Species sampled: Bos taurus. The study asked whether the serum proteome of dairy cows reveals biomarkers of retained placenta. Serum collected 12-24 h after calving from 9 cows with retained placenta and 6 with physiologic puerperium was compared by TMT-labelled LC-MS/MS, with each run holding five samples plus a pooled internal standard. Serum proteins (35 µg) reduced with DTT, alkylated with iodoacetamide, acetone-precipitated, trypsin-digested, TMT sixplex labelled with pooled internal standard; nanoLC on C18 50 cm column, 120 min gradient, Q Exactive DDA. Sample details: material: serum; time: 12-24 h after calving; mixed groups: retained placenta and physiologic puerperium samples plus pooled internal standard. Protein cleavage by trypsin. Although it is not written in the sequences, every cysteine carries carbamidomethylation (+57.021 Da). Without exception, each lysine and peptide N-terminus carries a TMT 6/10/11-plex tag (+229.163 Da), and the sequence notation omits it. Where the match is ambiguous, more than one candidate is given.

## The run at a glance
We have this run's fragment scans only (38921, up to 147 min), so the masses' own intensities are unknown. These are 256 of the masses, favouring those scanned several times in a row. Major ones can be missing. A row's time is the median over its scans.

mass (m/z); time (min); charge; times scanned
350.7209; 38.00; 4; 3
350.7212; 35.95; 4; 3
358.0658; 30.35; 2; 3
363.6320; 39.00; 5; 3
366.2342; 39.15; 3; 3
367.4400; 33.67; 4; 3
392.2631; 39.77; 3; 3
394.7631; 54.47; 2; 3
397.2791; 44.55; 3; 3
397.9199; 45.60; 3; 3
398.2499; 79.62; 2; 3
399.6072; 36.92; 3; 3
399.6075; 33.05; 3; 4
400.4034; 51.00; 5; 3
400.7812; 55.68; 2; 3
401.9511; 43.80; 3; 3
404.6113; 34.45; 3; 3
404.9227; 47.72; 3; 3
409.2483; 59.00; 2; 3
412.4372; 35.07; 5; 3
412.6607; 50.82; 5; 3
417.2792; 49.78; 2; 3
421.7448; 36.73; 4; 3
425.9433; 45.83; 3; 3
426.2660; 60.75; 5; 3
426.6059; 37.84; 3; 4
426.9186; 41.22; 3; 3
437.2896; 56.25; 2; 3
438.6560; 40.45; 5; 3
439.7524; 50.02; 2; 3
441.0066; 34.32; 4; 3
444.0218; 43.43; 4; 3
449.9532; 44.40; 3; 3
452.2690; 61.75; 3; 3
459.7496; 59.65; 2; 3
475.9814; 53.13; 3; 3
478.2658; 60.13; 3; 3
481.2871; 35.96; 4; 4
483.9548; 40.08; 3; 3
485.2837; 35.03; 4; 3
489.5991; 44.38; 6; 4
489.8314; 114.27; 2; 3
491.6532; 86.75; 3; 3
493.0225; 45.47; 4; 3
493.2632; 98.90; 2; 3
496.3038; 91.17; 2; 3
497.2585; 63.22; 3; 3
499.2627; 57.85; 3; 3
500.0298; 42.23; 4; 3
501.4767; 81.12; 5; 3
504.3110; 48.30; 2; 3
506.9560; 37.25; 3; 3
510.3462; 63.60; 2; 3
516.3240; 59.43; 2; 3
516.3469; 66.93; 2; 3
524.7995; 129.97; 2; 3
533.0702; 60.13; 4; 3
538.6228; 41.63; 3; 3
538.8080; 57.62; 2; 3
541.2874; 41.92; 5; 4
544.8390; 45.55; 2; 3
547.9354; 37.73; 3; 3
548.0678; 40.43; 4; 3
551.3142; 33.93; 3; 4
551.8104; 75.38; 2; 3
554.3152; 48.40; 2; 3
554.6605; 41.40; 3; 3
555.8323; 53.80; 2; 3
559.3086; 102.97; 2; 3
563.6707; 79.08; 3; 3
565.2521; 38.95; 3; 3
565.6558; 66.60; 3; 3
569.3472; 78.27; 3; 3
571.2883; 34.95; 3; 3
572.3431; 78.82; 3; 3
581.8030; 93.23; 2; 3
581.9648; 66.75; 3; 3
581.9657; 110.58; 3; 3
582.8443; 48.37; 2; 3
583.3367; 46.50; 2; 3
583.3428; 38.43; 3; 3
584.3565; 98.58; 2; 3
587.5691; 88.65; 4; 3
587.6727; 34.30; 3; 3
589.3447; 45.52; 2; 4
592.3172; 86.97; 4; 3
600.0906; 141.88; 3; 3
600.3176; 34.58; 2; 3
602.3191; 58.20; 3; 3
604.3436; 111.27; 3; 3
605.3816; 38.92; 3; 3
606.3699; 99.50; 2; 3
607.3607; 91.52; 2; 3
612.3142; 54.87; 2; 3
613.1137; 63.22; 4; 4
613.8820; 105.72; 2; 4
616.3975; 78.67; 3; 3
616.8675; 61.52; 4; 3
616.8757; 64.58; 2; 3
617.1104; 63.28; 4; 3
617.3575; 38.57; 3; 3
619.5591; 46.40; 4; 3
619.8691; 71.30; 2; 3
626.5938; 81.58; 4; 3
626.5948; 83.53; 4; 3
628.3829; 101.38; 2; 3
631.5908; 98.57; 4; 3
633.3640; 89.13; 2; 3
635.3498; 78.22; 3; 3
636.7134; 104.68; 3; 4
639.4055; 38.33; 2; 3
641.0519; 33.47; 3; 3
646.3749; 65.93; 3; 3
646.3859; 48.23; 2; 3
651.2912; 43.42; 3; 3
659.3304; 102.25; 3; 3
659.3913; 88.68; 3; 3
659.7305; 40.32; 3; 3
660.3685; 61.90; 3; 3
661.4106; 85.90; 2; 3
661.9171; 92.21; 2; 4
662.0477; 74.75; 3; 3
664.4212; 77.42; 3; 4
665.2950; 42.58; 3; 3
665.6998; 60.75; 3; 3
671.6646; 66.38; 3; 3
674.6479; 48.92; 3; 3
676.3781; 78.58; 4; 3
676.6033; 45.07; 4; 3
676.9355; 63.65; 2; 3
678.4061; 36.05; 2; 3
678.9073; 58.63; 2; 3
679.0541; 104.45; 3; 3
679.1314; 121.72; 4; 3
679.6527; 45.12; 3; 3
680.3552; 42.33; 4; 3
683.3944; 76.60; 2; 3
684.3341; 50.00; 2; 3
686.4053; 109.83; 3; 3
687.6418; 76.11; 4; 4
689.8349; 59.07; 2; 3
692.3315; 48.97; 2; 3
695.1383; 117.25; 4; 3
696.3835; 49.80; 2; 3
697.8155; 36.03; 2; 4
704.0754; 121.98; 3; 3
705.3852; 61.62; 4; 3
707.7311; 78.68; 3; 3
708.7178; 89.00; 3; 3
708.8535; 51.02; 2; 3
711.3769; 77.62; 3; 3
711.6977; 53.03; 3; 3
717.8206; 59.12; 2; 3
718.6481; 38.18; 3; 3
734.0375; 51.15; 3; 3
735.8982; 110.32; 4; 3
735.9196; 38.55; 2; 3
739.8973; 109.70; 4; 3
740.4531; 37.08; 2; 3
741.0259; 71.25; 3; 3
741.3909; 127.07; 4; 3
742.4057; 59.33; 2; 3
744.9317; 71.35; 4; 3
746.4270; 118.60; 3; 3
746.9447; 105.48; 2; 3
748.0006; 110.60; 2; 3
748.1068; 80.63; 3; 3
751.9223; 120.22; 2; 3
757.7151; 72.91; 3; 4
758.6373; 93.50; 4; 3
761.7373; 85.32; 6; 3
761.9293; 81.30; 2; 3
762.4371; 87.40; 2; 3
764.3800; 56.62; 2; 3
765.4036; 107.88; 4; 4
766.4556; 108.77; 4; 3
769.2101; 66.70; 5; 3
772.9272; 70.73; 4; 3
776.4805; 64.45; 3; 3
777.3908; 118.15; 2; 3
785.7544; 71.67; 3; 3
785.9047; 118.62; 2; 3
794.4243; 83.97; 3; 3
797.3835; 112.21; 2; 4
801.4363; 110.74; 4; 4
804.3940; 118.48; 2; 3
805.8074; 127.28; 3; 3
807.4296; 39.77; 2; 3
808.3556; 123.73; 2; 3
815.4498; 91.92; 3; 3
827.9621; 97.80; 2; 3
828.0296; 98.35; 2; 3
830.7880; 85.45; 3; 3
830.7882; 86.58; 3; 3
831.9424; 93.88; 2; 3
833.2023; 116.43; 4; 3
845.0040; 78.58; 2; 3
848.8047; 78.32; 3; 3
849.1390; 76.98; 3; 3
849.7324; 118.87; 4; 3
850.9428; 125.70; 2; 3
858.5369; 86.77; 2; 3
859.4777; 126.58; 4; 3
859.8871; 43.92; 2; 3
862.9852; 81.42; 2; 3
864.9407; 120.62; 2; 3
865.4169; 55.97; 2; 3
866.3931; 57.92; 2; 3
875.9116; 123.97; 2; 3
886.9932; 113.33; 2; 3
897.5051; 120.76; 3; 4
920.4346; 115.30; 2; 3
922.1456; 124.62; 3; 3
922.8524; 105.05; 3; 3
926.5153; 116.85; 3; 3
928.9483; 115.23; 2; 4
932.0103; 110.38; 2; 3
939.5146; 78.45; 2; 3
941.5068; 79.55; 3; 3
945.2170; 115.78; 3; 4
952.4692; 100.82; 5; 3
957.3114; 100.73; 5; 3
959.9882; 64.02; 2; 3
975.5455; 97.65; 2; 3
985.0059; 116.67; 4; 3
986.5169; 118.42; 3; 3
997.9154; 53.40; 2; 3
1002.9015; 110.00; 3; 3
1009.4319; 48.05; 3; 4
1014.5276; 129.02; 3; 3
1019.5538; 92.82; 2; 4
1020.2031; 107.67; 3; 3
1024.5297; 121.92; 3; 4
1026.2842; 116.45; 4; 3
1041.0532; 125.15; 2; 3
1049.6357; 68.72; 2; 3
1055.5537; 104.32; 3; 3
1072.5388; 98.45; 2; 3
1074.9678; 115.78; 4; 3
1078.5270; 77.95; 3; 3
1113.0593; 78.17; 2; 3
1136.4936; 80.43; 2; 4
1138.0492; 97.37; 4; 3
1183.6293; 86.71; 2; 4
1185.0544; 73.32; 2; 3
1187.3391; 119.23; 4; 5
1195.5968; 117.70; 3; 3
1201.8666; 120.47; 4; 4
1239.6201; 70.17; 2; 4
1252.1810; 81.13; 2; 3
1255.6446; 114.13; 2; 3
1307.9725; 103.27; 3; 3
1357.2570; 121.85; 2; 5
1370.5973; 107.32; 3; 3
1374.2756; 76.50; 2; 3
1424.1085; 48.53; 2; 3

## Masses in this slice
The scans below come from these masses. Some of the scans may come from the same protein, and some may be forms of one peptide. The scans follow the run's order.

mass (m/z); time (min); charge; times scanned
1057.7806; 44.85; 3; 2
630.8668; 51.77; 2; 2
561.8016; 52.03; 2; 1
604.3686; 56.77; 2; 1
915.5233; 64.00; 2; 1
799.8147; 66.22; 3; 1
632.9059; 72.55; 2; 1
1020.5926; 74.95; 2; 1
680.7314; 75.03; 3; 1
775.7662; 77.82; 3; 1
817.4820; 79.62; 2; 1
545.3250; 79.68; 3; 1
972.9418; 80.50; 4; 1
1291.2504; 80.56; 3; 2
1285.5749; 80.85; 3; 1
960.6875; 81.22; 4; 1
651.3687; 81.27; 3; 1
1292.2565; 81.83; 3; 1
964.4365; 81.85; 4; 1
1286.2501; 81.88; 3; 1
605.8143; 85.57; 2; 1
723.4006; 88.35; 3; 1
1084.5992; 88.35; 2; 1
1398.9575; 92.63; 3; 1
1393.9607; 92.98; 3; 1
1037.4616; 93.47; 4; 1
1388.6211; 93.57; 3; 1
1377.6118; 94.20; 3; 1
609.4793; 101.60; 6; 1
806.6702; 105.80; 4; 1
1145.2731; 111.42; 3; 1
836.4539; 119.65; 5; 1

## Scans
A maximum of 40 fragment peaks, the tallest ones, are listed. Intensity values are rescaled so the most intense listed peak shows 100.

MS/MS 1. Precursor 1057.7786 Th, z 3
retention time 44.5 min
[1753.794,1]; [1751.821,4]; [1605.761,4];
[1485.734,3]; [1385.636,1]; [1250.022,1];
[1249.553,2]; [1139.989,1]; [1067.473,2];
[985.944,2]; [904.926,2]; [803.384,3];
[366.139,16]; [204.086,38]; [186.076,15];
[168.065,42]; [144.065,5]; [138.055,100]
Candidate: no confident match

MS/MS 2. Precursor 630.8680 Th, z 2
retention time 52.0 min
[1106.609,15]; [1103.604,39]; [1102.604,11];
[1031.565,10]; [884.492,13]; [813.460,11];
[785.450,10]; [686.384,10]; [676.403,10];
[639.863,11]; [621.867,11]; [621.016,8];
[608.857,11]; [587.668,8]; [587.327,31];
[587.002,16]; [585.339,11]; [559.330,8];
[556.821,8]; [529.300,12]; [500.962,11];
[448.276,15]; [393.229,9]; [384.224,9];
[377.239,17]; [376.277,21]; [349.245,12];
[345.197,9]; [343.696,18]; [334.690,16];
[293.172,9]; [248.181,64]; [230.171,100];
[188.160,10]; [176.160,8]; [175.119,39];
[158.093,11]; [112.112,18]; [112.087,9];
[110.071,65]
Candidate: FAHTVITSR
P(correct): 99%
Peak assignments: 230.171 tag ion | 110.071 H immonium | 175.119 y(1) | 343.696 b(4)++ | 377.239 b(1) | 334.690 b(4)-H2O++ | 448.276 b(2) | 884.492 y(8) | 349.245 a(1) | 158.093 y(1)-NH3 | 585.339 b(3) | 813.460 y(7) | 621.867 prec-H2O++ | 676.403 y(6) | 785.450 b(5) | 686.384 b(4) | 393.229 b(5)++ | 112.087 R-NH3 immonium | 384.224 b(5)-H2O++

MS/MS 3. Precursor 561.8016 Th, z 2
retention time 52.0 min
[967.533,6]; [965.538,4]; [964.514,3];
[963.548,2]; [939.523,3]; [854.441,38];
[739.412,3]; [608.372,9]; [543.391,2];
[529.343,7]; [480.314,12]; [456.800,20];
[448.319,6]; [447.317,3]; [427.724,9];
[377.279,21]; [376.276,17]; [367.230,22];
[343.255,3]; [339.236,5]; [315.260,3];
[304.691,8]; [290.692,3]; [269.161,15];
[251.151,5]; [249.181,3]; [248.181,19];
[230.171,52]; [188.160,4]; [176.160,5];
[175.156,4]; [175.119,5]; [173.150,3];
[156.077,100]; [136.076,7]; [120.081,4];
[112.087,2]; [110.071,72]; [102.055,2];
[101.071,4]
Candidate: HLQMDIH
P(correct): 99%
Peak assignments: 156.077 y(1) | 110.071 H immonium | 230.171 tag ion | 854.441 b(5) | 367.230 b(1) | 269.161 y(2) | 480.314 b(2) | 608.372 b(3) | 427.724 b(5)++ | 967.533 b(6) | 251.151 y(2)-H2O | 339.236 a(1) | 101.071 Q immonium | 739.412 b(4)

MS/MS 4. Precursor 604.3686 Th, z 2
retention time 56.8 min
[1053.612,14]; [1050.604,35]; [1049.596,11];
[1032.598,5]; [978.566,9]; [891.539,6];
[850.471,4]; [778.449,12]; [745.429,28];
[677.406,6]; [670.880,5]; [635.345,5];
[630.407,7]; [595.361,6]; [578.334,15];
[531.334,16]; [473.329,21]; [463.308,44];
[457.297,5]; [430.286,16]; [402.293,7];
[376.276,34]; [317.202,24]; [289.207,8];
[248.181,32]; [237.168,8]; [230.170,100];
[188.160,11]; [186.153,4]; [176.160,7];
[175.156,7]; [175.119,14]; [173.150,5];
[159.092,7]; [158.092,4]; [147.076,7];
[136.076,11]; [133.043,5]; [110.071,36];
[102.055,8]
Candidate: SLTVDSK
P(correct): 99%
Peak assignments: 230.170 tag ion | 463.308 y(2) | 376.276 y(1) | 745.429 b(5) | 317.202 b(1) | 531.334 b(3) | 430.286 b(2) | 578.334 y(3) | 778.449 y(5) | 289.207 a(1) | 630.407 b(4) | 402.293 a(2) | 595.361 prec-H2O++ | 677.406 y(4) | 891.539 y(6)

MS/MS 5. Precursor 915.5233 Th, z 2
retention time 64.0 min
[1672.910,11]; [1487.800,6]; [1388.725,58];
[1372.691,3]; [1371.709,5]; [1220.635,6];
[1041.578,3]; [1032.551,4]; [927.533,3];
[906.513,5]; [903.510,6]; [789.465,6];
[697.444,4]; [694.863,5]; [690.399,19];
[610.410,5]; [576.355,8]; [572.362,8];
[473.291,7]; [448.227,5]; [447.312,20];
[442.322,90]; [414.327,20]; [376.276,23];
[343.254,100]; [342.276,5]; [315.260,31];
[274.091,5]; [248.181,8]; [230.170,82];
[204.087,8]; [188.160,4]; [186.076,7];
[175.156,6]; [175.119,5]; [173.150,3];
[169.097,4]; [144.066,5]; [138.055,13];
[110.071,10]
Candidate: LVPASTENVNEAK
P(correct): 99%
Peak assignments: 343.254 b(1) | 442.322 b(2) | 230.170 tag ion | 1388.725 y(11) | 315.260 a(1) | 376.276 y(1) | 414.327 a(2) | 447.312 y(2) | 690.399 y(4) | 576.355 y(3) | 1487.800 y(12) | 903.510 y(6) | 789.465 y(5) | 1220.635 y(9) | 906.513 prec-H2O++ | 694.863 y(11)++ | 610.410 b(4) | 1032.551 y(7) | 169.097 internal-PA | 697.444 b(5) | 927.533 b(7) | 1041.578 b(8)

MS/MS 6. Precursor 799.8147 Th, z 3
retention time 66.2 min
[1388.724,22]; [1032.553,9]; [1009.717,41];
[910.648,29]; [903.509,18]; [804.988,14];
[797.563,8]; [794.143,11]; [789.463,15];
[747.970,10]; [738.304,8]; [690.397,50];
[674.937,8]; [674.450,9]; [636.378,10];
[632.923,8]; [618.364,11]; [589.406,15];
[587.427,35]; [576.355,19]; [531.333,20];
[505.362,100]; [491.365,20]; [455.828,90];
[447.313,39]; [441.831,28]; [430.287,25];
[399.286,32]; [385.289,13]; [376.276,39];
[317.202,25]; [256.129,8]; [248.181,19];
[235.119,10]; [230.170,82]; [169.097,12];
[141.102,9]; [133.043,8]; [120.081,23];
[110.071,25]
Against scan 5, this peptide measures about 567.39 Da heavier. Recurring here: scan 5's y(1), y(2), y(3), y(4), y(5), y(6), y(7) and y(11). Shifted by that mass: that scan's b(1) to 910.648 (b(4) here), b(2) to 1009.717 (b(5) here).
Candidate: KPLLVPASTENVNEAK
P(correct): 99%
Peak assignments: 505.362 b(5)++ | 455.828 b(4)++ | 230.170 tag ion | 690.397 y(4) | 1009.717 b(5) | 376.276 y(1) | 447.313 y(2) | 587.427 b(1) | 399.286 b(3)++ | 910.648 b(4) | 430.287 y(2)-NH3 | 1388.724 y(11) | 576.355 y(3) | 903.509 y(6) | 789.463 y(5) | 589.406 b(7)++ | 804.988 b(11)++ | 169.097 internal-PA | 794.143 prec-NH3+++ | 747.970 b(10)++ | 1032.553 y(7) | 141.102 internal-PA-CO | 632.923 b(8)++ | 797.563 b(3) | 256.129 internal-PAS | 674.937 b(9)-NH3++

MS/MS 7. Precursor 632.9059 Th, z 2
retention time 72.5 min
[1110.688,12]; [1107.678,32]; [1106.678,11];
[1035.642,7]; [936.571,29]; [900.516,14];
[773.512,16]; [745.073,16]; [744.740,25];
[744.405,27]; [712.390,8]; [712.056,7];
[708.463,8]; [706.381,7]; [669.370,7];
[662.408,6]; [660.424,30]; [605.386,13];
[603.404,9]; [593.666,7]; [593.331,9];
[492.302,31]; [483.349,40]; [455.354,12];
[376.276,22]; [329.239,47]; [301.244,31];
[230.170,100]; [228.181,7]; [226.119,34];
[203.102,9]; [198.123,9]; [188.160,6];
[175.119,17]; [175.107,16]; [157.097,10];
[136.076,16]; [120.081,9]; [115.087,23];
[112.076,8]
Candidate: VYLGGGLK
P(correct): 99%
Peak assignments: 230.170 tag ion | 329.239 b(1) | 492.302 b(2) | 301.244 a(1) | 660.424 y(5) | 936.571 y(7) | 376.276 y(1) | 773.512 y(6) | 136.076 Y immonium | 605.386 b(3) | 603.404 y(4) | 662.408 b(4)

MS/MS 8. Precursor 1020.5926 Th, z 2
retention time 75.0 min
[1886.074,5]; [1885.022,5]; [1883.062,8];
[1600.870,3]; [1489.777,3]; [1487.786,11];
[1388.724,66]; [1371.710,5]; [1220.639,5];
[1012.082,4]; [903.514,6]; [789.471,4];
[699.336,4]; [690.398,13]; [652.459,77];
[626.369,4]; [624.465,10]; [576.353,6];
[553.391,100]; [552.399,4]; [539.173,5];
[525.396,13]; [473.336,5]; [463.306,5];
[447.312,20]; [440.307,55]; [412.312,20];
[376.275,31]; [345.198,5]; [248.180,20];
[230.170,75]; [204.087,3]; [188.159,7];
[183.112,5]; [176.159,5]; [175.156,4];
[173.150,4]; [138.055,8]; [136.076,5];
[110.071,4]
Compared with scan 5, the neutral mass is about 210.14 Da heavier. Recurring here: scan 5's y(2), y(3), y(4), y(5), y(6), y(9), y(11) and y(12). Moved by the same mass: that scan's b(1) to 553.391 (b(3) here), b(2) to 652.459 (b(4) here).
Candidate: PLLVPASTENVNEAK
P(correct): 99%
Peak assignments: 553.391 b(3) | 652.459 b(4) | 230.170 tag ion | 1388.724 y(11) | 440.307 b(2) | 376.275 y(1) | 447.312 y(2) | 412.312 a(2) | 525.396 a(3) | 690.398 y(4) | 1487.786 y(12) | 624.465 a(4) | 576.353 y(3) | 903.514 y(6) | 1371.710 y(11)-NH3 | 1220.639 y(9) | 1012.082 prec-NH3++ | 789.471 y(5) | 1600.870 y(13)

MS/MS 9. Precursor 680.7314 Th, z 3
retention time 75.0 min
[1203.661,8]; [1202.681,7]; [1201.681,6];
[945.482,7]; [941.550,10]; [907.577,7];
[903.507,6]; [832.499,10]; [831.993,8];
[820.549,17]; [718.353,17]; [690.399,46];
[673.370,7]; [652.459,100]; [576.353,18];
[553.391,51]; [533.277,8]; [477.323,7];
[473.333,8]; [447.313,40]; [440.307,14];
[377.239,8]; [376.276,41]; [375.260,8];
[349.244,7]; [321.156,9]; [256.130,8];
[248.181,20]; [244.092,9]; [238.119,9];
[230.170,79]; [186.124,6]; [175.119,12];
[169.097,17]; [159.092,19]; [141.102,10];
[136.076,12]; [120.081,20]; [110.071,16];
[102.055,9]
Same neutral mass as scan 8, at another charge and at about the same time. The peaks in common include scan 8's b(2), b(3), b(4), y(1), y(2), y(3), y(4) and y(6).
Candidate: PLLVPASTENVNEAK
P(correct): 99%
Peak assignments: 652.459 b(4) | 230.170 tag ion | 553.391 b(3) | 690.399 y(4) | 376.276 y(1) | 447.313 y(2) | 576.353 y(3) | 169.097 internal-PA | 820.549 b(6) | 440.307 b(2) | 141.102 internal-PA-CO | 102.055 E immonium | 238.119 internal-PAS-H2O | 244.092 internal-EN | 256.130 internal-PAS | 907.577 b(7) | 673.370 y(4)-NH3 | 903.507 y(6)

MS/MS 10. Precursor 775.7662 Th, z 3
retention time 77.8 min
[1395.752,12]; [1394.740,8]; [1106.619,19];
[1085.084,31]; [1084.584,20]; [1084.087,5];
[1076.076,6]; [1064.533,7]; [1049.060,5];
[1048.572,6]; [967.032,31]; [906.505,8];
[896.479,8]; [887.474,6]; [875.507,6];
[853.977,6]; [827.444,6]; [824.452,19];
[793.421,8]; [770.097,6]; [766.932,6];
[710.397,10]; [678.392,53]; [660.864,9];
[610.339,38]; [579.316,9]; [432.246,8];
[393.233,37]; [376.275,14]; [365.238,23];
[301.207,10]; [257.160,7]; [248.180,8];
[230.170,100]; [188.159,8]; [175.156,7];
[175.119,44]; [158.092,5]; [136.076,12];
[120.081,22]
Candidate: YPEKQDTVIDGSFIVR
P(correct): 50%
Alternatives: YPEKQDTVLDGSFIVR, 50%
The I/L forms fit the peaks equally well.
Peak assignments (first sequence): 230.170 tag ion | 678.392 y(6) | 175.119 y(1) | 610.339 b(6)++ | 393.233 b(1) | 967.032 y(15)++ | 365.238 a(1) | 120.081 F immonium | 824.452 b(10)++ | 1106.619 y(10) | 136.076 Y immonium | 710.397 b(8)++ | 660.864 b(7)++ | 896.479 b(12)++ | 906.505 y(8) | 793.421 y(7) | 257.160 y(2)-NH3 | 770.097 prec-NH3+++ | 827.444 internal-PEKQD | 766.932 b(9)++ | 887.474 b(12)-H2O++ | 853.977 y(13)++ | 158.092 y(1)-NH3

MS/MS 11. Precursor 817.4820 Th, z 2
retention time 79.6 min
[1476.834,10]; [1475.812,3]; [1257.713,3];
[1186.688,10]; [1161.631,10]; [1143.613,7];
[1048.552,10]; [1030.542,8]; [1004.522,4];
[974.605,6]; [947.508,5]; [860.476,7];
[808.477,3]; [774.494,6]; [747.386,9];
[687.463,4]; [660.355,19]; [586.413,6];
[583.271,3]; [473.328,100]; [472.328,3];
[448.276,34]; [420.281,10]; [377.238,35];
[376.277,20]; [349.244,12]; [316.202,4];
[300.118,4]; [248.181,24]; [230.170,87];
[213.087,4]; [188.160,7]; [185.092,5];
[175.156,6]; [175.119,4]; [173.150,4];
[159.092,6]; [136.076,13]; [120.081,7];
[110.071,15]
Candidate: FAPDSLSTIPK
P(correct): 99%
Peak assignments: 473.328 y(2) | 230.170 tag ion | 377.238 b(1) | 448.276 b(2) | 376.277 y(1) | 660.355 b(4) | 349.244 a(1) | 1186.688 y(9) | 1161.631 b(9) | 1048.552 b(8) | 420.281 a(2) | 747.386 b(5) | 1030.542 b(8)-H2O | 120.081 F immonium | 860.476 b(6) | 1143.613 b(9)-H2O | 974.605 y(7) | 774.494 y(5) | 586.413 y(3) | 185.092 internal-PD-CO | 947.508 b(7) | 300.118 internal-PDS | 687.463 y(4) | 213.087 internal-PD | 808.477 prec-H2O++ | 1257.713 y(10)

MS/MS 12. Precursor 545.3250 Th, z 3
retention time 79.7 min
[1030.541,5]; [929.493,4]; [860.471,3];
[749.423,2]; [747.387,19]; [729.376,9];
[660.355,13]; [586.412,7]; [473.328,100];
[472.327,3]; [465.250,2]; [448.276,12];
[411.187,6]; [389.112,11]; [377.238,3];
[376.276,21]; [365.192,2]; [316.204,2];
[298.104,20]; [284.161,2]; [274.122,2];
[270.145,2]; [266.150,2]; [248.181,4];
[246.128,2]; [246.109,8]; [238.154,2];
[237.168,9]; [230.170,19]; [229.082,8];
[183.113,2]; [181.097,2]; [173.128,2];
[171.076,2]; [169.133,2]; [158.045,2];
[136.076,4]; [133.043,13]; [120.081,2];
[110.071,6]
The same neutral mass as scan 11, at another charge and at about the same time. Shared peaks include scan 11's b(1), b(2), b(4), b(5), b(6), y(1), y(2) and y(3).
Candidate: FAPDSLSTIPK
P(correct): 99%
Peak assignments: 473.328 y(2) | 376.276 y(1) | 230.170 tag ion | 747.387 b(5) | 660.355 b(4) | 448.276 b(2) | 237.168 y(2)++ | 729.376 b(5)-H2O | 586.412 y(3) | 1030.541 b(8)-H2O | 929.493 b(7)-H2O | 377.238 b(1) | 860.471 b(6) | 120.081 F immonium

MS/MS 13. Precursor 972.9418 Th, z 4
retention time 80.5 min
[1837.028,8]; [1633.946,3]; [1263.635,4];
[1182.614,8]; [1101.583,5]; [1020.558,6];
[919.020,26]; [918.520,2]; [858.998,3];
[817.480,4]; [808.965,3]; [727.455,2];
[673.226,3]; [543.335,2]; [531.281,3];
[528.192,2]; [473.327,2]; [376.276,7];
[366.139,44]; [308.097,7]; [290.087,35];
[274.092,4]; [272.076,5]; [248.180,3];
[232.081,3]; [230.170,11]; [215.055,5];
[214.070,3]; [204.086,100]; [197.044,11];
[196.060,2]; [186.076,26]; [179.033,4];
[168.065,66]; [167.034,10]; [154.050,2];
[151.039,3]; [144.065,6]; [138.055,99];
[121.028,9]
Candidate: LAEALTTSQNK carrying about 2254 Da of N-glycan of unsettled composition, taking the precursor as the M+1 isotope peak
P(correct): 90%
Peak assignments: 204.086 HexNAc oxonium | 138.055 HexNAc fragment oxonium | 168.065 HexNAc-2H2O oxonium | 366.139 HexHexNAc oxonium | 290.087 NeuGc-H2O oxonium | 919.020 Y1++ | 186.076 HexNAc-H2O oxonium | 230.170 tag ion | 1837.028 Y1 | 1182.614 Y4++ | 308.097 NeuGc oxonium | 376.276 y(1) | 144.065 HexNAc fragment oxonium | 1020.558 Y2++ | 1101.583 Y3++ | 1263.635 Y5++ | 817.480 Y0++ | 1633.946 Y0 | 543.335 b(3) | 727.455 b(5) | 528.192 Hex2HexNAc oxonium

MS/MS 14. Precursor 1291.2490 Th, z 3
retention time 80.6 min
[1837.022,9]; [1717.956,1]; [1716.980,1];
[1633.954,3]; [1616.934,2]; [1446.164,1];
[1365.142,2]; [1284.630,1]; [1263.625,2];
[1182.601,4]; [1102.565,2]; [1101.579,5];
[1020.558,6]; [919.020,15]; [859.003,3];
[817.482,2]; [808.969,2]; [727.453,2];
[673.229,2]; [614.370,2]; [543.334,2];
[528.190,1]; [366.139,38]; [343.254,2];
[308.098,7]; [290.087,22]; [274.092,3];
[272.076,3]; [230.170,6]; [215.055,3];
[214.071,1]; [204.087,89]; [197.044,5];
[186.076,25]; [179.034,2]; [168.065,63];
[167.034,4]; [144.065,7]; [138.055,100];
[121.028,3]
Candidate: LAEALTTSQN[Glycan:HexNAc4Hex5NeuGc2]K picked at isotope +1
P(correct): 90%
Peak assignments: 138.055 HexNAc fragment oxonium | 204.087 HexNAc oxonium | 168.065 HexNAc-2H2O oxonium | 366.139 HexHexNAc oxonium | 186.076 HexNAc-H2O oxonium | 290.087 NeuGc-H2O oxonium | 919.020 Y1++ | 1837.022 Y1 | 308.098 NeuGc oxonium | 144.065 HexNAc fragment oxonium | 230.170 tag ion | 1020.558 Y2++ | 1101.579 Y3++ | 1182.601 Y4++ | 1633.954 Y0 | 817.482 Y0++ | 727.453 b(5) | 543.334 b(3) | 343.254 b(1) | 1263.625 Y5++ | 614.370 b(4) | 528.190 Hex2HexNAc oxonium

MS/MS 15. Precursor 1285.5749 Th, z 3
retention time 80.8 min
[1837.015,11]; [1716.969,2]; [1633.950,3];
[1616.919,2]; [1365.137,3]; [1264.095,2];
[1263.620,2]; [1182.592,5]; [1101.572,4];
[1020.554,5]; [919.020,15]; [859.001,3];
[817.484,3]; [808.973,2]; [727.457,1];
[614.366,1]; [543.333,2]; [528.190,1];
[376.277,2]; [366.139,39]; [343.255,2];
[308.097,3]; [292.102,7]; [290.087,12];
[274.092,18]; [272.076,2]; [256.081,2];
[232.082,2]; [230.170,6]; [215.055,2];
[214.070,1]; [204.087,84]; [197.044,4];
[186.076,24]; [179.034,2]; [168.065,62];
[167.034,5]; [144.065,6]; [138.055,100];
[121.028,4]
Candidate: LAEALTTSQN[Glycan:HexNAc4Hex5NeuAc1NeuGc1]K
P(correct): 90%
Peak assignments: 138.055 HexNAc fragment oxonium | 204.087 HexNAc oxonium | 168.065 HexNAc-2H2O oxonium | 366.139 HexHexNAc oxonium | 186.076 HexNAc-H2O oxonium | 274.092 NeuAc-H2O oxonium | 919.020 Y1++ | 290.087 NeuGc-H2O oxonium | 292.102 NeuAc oxonium | 144.065 HexNAc fragment oxonium | 230.170 tag ion | 1020.554 Y2++ | 1633.950 Y0 | 308.097 NeuGc oxonium | 817.484 Y0++ | 376.277 y(1) | 543.333 b(3) | 343.255 b(1) | 727.457 b(5) | 614.366 b(4) | 528.190 Hex2HexNAc oxonium

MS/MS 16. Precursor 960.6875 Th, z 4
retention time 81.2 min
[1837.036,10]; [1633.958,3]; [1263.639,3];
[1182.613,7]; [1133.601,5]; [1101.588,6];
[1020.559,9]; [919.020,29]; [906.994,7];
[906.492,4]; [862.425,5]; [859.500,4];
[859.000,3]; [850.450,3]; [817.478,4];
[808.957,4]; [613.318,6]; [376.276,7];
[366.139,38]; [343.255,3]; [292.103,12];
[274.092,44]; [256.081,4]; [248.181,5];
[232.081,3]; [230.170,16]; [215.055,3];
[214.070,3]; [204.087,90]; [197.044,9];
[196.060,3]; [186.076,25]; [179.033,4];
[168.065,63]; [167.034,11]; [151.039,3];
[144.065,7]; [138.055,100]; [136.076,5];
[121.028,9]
Candidate: LAEALTTSQN[Glycan:HexNAc4Hex5NeuAc2]K picked at isotope +1
P(correct): 90%
Peak assignments: 138.055 HexNAc fragment oxonium | 204.087 HexNAc oxonium | 168.065 HexNAc-2H2O oxonium | 274.092 NeuAc-H2O oxonium | 366.139 HexHexNAc oxonium | 919.020 Y1++ | 186.076 HexNAc-H2O oxonium | 230.170 tag ion | 292.103 NeuAc oxonium | 1837.036 Y1 | 1020.559 Y2++ | 376.276 y(1) | 1182.613 Y4++ | 144.065 HexNAc fragment oxonium | 1101.588 Y3++ | 817.478 Y0++ | 1263.639 Y5++ | 1633.958 Y0 | 343.255 b(1)

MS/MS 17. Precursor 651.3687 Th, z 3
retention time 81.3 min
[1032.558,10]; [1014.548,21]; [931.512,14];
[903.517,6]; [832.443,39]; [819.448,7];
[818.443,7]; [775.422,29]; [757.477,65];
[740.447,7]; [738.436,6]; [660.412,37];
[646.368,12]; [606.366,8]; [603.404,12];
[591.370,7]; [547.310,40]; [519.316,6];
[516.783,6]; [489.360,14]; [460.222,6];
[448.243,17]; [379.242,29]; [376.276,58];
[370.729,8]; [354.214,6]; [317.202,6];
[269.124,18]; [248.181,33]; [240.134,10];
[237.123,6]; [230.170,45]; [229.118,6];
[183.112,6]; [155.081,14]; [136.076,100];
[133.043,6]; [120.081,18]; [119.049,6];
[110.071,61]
Candidate: SMVIDGVTYPGNIK
P(correct): 99%
Peak assignments: 136.076 Y immonium | 757.477 y(5) | 376.276 y(1) | 230.170 tag ion | 547.310 b(3) | 832.443 b(6) | 379.242 y(5)++ | 775.422 b(5) | 1014.548 b(8)-H2O | 269.124 internal-PGN | 448.243 b(2) | 931.512 b(7) | 155.081 internal-PG | 489.360 y(2) | 603.404 y(3) | 1032.558 b(8) | 370.729 y(5)-NH3++ | 740.447 y(5)-NH3 | 903.517 y(6)-NH3 | 519.316 a(3) | 229.118 internal-ID | 317.202 b(1)

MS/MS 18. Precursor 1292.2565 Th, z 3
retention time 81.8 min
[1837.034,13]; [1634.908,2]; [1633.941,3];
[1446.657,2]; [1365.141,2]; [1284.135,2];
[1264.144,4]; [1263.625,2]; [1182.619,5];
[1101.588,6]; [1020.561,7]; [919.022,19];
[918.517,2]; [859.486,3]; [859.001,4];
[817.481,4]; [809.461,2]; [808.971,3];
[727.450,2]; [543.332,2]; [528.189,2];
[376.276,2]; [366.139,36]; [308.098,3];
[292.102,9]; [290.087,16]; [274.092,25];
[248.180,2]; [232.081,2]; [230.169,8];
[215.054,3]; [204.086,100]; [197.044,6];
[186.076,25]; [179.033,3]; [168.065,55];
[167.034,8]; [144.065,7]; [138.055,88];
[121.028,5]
Candidate: LAEALTTSQNK, glycosylated (about 2239 Da of glycan, composition uncertain), taking the precursor as the M+2 isotope peak
P(correct): 90%
Peak assignments: 204.086 HexNAc oxonium | 138.055 HexNAc fragment oxonium | 168.065 HexNAc-2H2O oxonium | 366.139 HexHexNAc oxonium | 186.076 HexNAc-H2O oxonium | 919.022 Y1++ | 1837.034 Y1 | 230.169 tag ion | 144.065 HexNAc fragment oxonium | 1020.561 Y2++ | 1101.588 Y3++ | 1182.619 Y4++ | 817.481 Y0++ | 1633.941 Y0 | 528.189 Hex2HexNAc oxonium | 1263.625 Y5++ | 727.450 b(5) | 376.276 y(1) | 543.332 b(3)

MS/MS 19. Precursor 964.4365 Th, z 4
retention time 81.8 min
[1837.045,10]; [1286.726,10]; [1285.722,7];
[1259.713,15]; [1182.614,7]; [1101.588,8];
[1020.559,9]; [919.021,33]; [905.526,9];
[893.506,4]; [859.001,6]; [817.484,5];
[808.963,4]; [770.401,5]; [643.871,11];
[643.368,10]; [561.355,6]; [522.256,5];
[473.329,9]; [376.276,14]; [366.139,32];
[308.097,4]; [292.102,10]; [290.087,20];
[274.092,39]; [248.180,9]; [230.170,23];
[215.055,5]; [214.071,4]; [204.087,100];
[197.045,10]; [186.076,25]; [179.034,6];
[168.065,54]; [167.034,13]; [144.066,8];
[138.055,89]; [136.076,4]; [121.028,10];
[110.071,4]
Candidate: unassigned

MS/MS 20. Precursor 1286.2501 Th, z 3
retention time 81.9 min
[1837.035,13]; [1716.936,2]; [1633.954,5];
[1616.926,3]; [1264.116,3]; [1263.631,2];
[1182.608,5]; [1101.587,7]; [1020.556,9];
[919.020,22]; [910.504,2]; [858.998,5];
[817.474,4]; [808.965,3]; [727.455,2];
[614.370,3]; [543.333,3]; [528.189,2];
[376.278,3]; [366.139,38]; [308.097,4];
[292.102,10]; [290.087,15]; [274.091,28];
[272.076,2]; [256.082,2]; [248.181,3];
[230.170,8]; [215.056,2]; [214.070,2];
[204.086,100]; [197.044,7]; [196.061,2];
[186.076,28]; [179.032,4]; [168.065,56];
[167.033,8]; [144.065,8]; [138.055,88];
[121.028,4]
Candidate: LAEALTTSQN[Glycan:HexNAc4Hex5NeuAc1NeuGc1]K picked at isotope +2
P(correct): 90%
Peak assignments: 204.086 HexNAc oxonium | 138.055 HexNAc fragment oxonium | 168.065 HexNAc-2H2O oxonium | 366.139 HexHexNAc oxonium | 274.091 NeuAc-H2O oxonium | 186.076 HexNAc-H2O oxonium | 919.020 Y1++ | 290.087 NeuGc-H2O oxonium | 1837.035 Y1 | 292.102 NeuAc oxonium | 1020.556 Y2++ | 144.065 HexNAc fragment oxonium | 230.170 tag ion | 1101.587 Y3++ | 1182.608 Y4++ | 1633.954 Y0 | 817.474 Y0++ | 308.097 NeuGc oxonium | 376.278 y(1) | 543.333 b(3) | 614.370 b(4) | 528.189 Hex2HexNAc oxonium | 727.455 b(5) | 1263.631 Y5++

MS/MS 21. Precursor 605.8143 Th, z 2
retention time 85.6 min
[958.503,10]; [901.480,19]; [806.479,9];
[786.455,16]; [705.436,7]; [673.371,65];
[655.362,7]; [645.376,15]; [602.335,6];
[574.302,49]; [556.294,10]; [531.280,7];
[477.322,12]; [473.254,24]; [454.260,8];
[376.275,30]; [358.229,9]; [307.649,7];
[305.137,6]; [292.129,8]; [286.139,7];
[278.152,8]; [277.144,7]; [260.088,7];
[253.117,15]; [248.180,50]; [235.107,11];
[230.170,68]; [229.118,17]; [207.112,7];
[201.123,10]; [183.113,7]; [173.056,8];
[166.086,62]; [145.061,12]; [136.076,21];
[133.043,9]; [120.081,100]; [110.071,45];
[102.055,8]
Candidate: QDTVIDGSF
P(correct): 50%
Alternatives: QDTVLDGSF, 50%
The I/L forms fit the peaks equally well.
Peak assignments (first sequence): 120.081 F immonium | 230.170 tag ion | 673.371 b(4) | 166.086 y(1) | 574.302 b(3) | 473.254 b(2) | 901.480 b(6) | 229.118 internal-ID | 786.455 b(5) | 253.117 y(2) | 645.376 a(4) | 145.061 internal-GS | 235.107 y(2)-H2O | 201.123 internal-TV | 958.503 b(7) | 556.294 b(3)-H2O | 358.229 b(1) | 173.056 internal-DG | 292.129 y(3)-H2O | 183.113 internal-TV-H2O | 260.088 internal-DGS | 655.362 b(4)-H2O | 286.139 internal-IDG

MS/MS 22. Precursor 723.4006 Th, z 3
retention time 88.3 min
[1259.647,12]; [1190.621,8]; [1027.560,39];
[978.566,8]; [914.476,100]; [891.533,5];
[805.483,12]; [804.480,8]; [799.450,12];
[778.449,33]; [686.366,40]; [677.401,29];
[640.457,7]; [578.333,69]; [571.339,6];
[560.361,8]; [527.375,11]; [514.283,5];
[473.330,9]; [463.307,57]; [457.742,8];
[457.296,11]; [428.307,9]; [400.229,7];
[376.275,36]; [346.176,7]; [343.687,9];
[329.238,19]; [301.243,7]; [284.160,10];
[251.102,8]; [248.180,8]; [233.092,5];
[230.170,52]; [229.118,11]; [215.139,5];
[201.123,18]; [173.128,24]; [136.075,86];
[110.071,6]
Compared with scan 4, the neutral mass is about 960.46 Da heavier. Recurring here: that scan's y(1), y(2), y(3), y(4), y(5) and y(6).
Candidate: VQNDIDIYSLTVDSK
P(correct): 99%
Peak assignments: 914.476 b(6) | 136.075 Y immonium | 578.333 y(3) | 463.307 y(2) | 230.170 tag ion | 686.366 b(4) | 1027.560 b(7) | 376.275 y(1) | 778.449 y(5) | 677.401 y(4) | 173.128 internal-SL-CO | 329.238 b(1) | 201.123 internal-SL | 1259.647 b(9)-H2O | 799.450 b(5) | 229.118 internal-DI | 457.296 b(2) | 1190.621 b(8) | 251.102 internal-YS | 978.566 y(7) | 301.243 a(1) | 571.339 b(3) | 215.139 internal-LT | 891.533 y(6) | 233.092 internal-YS-H2O
Apparently also in the isolation window: VVVLPFPSK (2+, m/z 722.47): 428.307 b(2) | 527.375 b(3) | 560.361 y(3) | 640.457 b(4) | 804.480 y(5)

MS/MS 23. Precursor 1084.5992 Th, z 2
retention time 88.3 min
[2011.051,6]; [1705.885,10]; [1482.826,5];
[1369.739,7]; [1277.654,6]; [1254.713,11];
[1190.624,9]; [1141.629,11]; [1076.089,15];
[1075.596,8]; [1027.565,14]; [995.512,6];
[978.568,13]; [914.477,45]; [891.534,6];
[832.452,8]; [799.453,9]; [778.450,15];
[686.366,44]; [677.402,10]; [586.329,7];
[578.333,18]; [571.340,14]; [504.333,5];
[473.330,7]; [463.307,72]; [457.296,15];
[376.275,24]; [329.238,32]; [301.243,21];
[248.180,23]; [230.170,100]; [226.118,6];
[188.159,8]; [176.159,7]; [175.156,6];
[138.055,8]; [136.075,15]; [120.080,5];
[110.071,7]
The same neutral mass as scan 22, in a different charge state and at about the same time. Shared peaks include that scan's b(8), y(1), y(2), y(3), y(4), y(5), y(6) and y(7).
Candidate: VQNDIDIYSLTVDSK
P(correct): 99%
Peak assignments: 230.170 tag ion | 463.307 y(2) | 914.477 b(6) | 686.366 b(4) | 329.238 b(1) | 376.275 y(1) | 301.243 a(1) | 578.333 y(3) | 457.296 b(2) | 136.075 Y immonium | 1076.089 prec-NH3++ | 778.450 y(5) | 571.340 b(3) | 1027.565 b(7) | 978.568 y(7) | 1141.629 y(8) | 1254.713 y(9) | 677.402 y(4) | 1705.885 b(13) | 1190.624 b(8) | 799.453 b(5) | 1075.596 prec-H2O++ | 1369.739 y(10) | 891.534 y(6) | 1277.654 b(9) | 1482.826 y(11)

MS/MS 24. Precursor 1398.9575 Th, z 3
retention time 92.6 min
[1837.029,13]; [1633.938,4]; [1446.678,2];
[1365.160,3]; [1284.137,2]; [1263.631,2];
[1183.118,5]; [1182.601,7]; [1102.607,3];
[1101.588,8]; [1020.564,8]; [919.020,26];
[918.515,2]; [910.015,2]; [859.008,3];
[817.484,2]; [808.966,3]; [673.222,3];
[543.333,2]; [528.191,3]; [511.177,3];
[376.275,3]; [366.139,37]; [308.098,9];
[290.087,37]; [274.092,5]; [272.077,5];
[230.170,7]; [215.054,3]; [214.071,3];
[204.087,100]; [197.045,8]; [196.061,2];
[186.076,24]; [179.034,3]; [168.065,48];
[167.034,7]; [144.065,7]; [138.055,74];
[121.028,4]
Candidate: LAEALTTSQNK carrying about 2561 Da of N-glycan of unsettled composition
P(correct): 90%
Peak assignments: 204.087 HexNAc oxonium | 138.055 HexNAc fragment oxonium | 168.065 HexNAc-2H2O oxonium | 366.139 HexHexNAc oxonium | 290.087 NeuGc-H2O oxonium | 919.020 Y1++ | 186.076 HexNAc-H2O oxonium | 1837.029 Y1 | 308.098 NeuGc oxonium | 1101.588 Y3++ | 1020.564 Y2++ | 144.065 HexNAc fragment oxonium | 230.170 tag ion | 1182.601 Y4++ | 1633.938 Y0 | 376.275 y(1) | 528.191 Hex2HexNAc oxonium | 543.333 b(3) | 817.484 Y0++ | 1263.631 Y5++

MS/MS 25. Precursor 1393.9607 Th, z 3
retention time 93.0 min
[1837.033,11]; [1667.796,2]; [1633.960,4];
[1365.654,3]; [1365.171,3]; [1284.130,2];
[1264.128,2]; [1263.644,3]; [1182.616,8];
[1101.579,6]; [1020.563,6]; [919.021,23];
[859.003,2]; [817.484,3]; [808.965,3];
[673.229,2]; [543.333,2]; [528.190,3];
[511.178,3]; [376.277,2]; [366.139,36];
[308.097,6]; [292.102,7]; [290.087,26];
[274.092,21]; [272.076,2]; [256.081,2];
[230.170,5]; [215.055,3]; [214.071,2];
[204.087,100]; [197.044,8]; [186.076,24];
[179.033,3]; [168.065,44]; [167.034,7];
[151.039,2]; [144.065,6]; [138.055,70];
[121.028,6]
Candidate: LAEALTTSQNK plus an N-glycan near 2545 Da; its composition is open, taking the precursor as the M+1 isotope peak
P(correct): 90%
Peak assignments: 204.087 HexNAc oxonium | 138.055 HexNAc fragment oxonium | 168.065 HexNAc-2H2O oxonium | 366.139 HexHexNAc oxonium | 290.087 NeuGc-H2O oxonium | 186.076 HexNAc-H2O oxonium | 919.021 Y1++ | 1837.033 Y1 | 1182.616 Y4++ | 1101.579 Y3++ | 144.065 HexNAc fragment oxonium | 1020.563 Y2++ | 308.097 NeuGc oxonium | 230.170 tag ion | 1633.960 Y0 | 817.484 Y0++ | 528.190 Hex2HexNAc oxonium | 1263.644 Y5++ | 376.277 y(1) | 543.333 b(3)

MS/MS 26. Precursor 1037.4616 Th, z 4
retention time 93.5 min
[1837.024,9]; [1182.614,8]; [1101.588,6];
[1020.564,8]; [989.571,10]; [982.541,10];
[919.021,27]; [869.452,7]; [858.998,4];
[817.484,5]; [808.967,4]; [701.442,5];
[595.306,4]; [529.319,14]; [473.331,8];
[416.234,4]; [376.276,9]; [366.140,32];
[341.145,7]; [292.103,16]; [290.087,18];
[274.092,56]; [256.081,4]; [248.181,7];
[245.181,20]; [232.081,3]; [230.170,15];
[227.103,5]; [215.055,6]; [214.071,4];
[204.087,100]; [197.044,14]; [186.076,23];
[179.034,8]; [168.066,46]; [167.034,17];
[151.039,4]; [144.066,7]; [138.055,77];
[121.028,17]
Candidate: not identified

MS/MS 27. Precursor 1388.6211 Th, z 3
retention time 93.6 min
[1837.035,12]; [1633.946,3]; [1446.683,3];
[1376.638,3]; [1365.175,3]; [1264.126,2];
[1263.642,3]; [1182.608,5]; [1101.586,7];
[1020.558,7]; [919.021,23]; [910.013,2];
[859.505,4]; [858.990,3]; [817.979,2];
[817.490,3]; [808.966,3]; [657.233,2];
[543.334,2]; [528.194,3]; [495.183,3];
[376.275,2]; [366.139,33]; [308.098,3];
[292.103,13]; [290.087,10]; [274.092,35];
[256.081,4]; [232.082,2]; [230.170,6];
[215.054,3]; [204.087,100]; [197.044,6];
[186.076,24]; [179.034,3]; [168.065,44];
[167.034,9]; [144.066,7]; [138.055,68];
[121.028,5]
Candidate: LAEALTTSQNK plus an N-glycan near 2530 Da; its composition is open
P(correct): 90%
Peak assignments: 204.087 HexNAc oxonium | 138.055 HexNAc fragment oxonium | 168.065 HexNAc-2H2O oxonium | 274.092 NeuAc-H2O oxonium | 366.139 HexHexNAc oxonium | 186.076 HexNAc-H2O oxonium | 919.021 Y1++ | 292.103 NeuAc oxonium | 1837.035 Y1 | 1101.586 Y3++ | 1020.558 Y2++ | 144.066 HexNAc fragment oxonium | 230.170 tag ion | 1182.608 Y4++ | 1633.946 Y0 | 817.490 Y0++ | 1263.642 Y5++ | 528.194 Hex2HexNAc oxonium | 376.275 y(1) | 543.334 b(3) | 657.233 HexHexNAcNeuAc oxonium

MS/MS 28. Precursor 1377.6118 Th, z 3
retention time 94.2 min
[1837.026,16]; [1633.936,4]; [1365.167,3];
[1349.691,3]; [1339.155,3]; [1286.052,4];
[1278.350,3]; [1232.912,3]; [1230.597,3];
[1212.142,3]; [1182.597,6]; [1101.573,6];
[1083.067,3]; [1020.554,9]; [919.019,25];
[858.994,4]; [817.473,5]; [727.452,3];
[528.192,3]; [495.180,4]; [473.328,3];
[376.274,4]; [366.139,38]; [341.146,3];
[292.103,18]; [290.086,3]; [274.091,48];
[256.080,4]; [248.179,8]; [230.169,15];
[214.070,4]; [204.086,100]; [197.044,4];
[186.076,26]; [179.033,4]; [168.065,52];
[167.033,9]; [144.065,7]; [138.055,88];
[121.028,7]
Candidate: LAEALTTSQN[Glycan:HexNAc4Hex5NeuAc3]K picked at isotope +1
P(correct): 90%
Peak assignments: 204.086 HexNAc oxonium | 138.055 HexNAc fragment oxonium | 168.065 HexNAc-2H2O oxonium | 274.091 NeuAc-H2O oxonium | 366.139 HexHexNAc oxonium | 186.076 HexNAc-H2O oxonium | 919.019 Y1++ | 292.103 NeuAc oxonium | 1837.026 Y1 | 230.169 tag ion | 1020.554 Y2++ | 144.065 HexNAc fragment oxonium | 1101.573 Y3++ | 1182.597 Y4++ | 817.473 Y0++ | 1633.936 Y0 | 376.274 y(1) | 528.192 Hex2HexNAc oxonium | 727.452 b(5)

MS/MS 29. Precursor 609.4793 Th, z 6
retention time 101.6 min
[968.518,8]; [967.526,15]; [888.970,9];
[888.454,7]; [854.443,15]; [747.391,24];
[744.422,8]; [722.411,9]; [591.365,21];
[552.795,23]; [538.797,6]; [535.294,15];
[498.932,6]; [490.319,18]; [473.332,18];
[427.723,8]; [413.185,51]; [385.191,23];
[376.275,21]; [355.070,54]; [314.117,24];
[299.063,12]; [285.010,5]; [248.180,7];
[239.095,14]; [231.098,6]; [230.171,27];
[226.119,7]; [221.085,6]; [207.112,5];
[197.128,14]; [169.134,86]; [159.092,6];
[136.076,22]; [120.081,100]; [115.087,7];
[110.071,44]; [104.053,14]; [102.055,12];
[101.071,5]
Against scan 3, this peptide measures about 2529.24 Da heavier. Recurring here: that scan's b(5), b(5)++ and b(6).
Candidate: HLQMDIHIFEPQGISFLETESTFMTNK
P(correct): 90%
Peak assignments: 120.081 F immonium | 110.071 H immonium | 230.171 tag ion | 747.391 b(10)++ | 552.795 b(7)++ | 376.275 y(1) | 591.365 y(3) | 490.319 y(2) | 854.443 b(5) | 967.526 b(6) | 104.053 M immonium | 102.055 E immonium | 722.411 y(4) | 427.723 b(5)++ | 888.454 b(13)++ | 226.119 internal-PQ | 231.098 internal-ET | 101.071 Q immonium

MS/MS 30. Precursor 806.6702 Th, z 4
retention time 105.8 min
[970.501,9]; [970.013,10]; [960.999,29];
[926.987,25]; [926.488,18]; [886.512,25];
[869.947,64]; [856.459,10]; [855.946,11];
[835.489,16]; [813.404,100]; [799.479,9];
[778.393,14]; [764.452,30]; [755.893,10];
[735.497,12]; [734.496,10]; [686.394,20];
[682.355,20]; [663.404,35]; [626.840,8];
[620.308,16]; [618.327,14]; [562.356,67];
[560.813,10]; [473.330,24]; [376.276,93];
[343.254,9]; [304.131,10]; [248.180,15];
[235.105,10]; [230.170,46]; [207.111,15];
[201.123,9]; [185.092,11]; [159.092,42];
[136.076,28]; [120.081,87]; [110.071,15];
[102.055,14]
Candidate: ILDDLSPHDQFDLISFSSEATTWK
P(correct): 99%
Peak assignments: 813.404 b(12)++ | 376.276 y(1) | 120.081 F immonium | 562.356 y(2) | 869.947 b(13)++ | 230.170 tag ion | 159.092 W immonium | 663.404 y(3) | 764.452 y(4) | 960.999 b(15)-H2O++ | 926.987 b(14)++ iso1 | 886.512 b(6) | 686.394 b(4) | 682.355 b(10)++ | 926.488 b(14)++ | 835.489 y(5) | 110.071 H immonium | 618.327 b(9)++ | 102.055 E immonium | 185.092 internal-SP | 970.013 b(15)++ | 560.813 b(8)++ | 755.893 b(11)++ | 799.479 b(5) | 343.254 b(1) | 201.123 internal-LS

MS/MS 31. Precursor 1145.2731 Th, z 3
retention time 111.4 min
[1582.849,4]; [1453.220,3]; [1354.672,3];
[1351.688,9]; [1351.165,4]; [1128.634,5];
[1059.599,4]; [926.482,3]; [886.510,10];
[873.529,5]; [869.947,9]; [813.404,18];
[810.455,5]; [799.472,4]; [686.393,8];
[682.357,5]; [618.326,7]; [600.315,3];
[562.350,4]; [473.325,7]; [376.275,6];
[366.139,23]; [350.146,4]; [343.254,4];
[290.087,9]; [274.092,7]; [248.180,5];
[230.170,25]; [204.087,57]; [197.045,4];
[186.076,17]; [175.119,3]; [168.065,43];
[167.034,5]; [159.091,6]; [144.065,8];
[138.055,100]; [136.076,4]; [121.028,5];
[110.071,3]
Compared with scan 30, the neutral mass is about 210.15 Da heavier. Shared peaks include scan 30's b(4), b(5), b(6), b(9)++, b(10)++, b(12)++, b(13)++ and b(14)++.
Candidate: ILDDLSPHDQFDLISFSSEATTWKPL
P(correct): 90%
Peak assignments: 230.170 tag ion | 813.404 b(12)++ | 886.510 b(6) | 869.947 b(13)++ | 686.393 b(4) | 618.326 b(9)++ | 159.091 W immonium | 682.357 b(10)++ | 343.254 b(1) | 1582.849 y(12) | 799.472 b(5) | 110.071 H immonium | 926.482 b(14)++

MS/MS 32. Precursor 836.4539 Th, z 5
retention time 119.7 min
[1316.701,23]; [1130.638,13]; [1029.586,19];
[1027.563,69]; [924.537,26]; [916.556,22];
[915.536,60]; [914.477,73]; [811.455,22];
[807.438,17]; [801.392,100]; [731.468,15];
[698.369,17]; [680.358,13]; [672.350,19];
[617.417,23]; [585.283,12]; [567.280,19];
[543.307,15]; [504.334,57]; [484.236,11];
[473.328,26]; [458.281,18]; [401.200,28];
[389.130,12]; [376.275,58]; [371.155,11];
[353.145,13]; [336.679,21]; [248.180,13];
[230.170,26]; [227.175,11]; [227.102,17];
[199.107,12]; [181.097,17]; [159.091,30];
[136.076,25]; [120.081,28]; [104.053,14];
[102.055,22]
Candidate: ANQEELLPEGSITLIILLTDGDPTVGETNPSNIQK
P(correct): 90%
Peak assignments: 801.392 b(5) | 914.477 b(6) | 1027.563 b(7) | 376.275 y(1) | 504.334 y(2) | 230.170 tag ion | 1316.701 y(10) | 617.417 y(3) | 102.055 E immonium | 1029.586 y(7) | 672.350 b(4) | 458.281 y(6)++ | 807.438 y(13)++ | 181.097 internal-PT-H2O | 227.102 internal-PE | 731.468 y(4) | 543.307 b(3) | 1130.638 y(8) | 199.107 internal-PT | 585.283 internal-PEGSIT | 389.130 internal-TDGD | 371.155 internal-PEGS | 227.175 internal-LL | 484.236 internal-PEGSI

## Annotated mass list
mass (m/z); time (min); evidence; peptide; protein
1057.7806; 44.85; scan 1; unlabelled; -
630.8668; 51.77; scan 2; FAHTVITSR; ITIH4
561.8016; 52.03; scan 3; HLQMDIH; ITIH4
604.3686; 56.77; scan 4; SLTVDSK; ITIH4
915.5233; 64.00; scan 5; LVPASTENVNEAK; ITIH4
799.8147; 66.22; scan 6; KPLLVPASTENVNEAK; ITIH4
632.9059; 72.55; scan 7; VYLGGGLK; a variant or close relative of ITIH4
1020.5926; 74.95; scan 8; PLLVPASTENVNEAK; ITIH4
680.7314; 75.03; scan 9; PLLVPASTENVNEAK; ITIH4
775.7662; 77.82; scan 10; YPEKQDTVIDGSFIVR (I or L uncertain); ITIH4
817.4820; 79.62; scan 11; FAPDSLSTIPK; ITIH4
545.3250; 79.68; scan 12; FAPDSLSTIPK; ITIH4
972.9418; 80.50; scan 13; LAEALTTSQNK, glycosylated (about 2254 Da of glycan, composition uncertain), taking the precursor as the M+1 isotope peak; ITIH4
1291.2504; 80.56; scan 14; LAEALTTSQN[Glycan:HexNAc4Hex5NeuGc2]K picked at isotope +1; ITIH4
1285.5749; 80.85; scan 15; LAEALTTSQN[Glycan:HexNAc4Hex5NeuAc1NeuGc1]K; ITIH4
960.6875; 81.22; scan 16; LAEALTTSQN[Glycan:HexNAc4Hex5NeuAc2]K picked at isotope +1; ITIH4
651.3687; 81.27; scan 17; SMVIDGVTYPGNIK; ITIH4
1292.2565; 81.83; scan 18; LAEALTTSQNK carrying about 2239 Da of N-glycan of unsettled composition, taking the precursor as the M+2 isotope peak; ITIH4
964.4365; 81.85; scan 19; unlabelled; -
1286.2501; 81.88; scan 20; LAEALTTSQN[Glycan:HexNAc4Hex5NeuAc1NeuGc1]K picked at isotope +2; ITIH4
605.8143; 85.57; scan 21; QDTVIDGSF (I or L uncertain); ITIH4
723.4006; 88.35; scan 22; VQNDIDIYSLTVDSK; ITIH4
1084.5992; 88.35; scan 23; VQNDIDIYSLTVDSK; ITIH4
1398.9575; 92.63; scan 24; LAEALTTSQNK with an N-glycan of about 2561 Da, composition not settled; ITIH4
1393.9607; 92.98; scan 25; LAEALTTSQNK plus an N-glycan near 2545 Da; its composition is open, taking the precursor as the M+1 isotope peak; ITIH4
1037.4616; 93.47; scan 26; unlabelled; -
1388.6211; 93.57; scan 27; LAEALTTSQNK, glycosylated (about 2530 Da of glycan, composition uncertain); ITIH4
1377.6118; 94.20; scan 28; LAEALTTSQN[Glycan:HexNAc4Hex5NeuAc3]K picked at isotope +1; ITIH4
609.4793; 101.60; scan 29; HLQMDIHIFEPQGISFLETESTFMTNK; ITIH4
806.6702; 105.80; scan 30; ILDDLSPHDQFDLISFSSEATTWK; ITIH4
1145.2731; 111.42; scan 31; ILDDLSPHDQFDLISFSSEATTWKPL; ITIH4
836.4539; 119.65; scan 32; ANQEELLPEGSITLIILLTDGDPTVGETNPSNIQK; a variant or close relative of ITIH4

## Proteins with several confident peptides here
- Scans 2, 3, 4, 5, 6, 7, 8, 9, 10, 11, 12, 13, 14, 15, 16, 17, 18, 20, 21, 22, 23, 24, 25, 27, 28, 29, 30, 31 and 32: 17 peptides of Inter-alpha-trypsin inhibitor heavy chain H4 (ITIH4, Q3T052) or of its close relatives.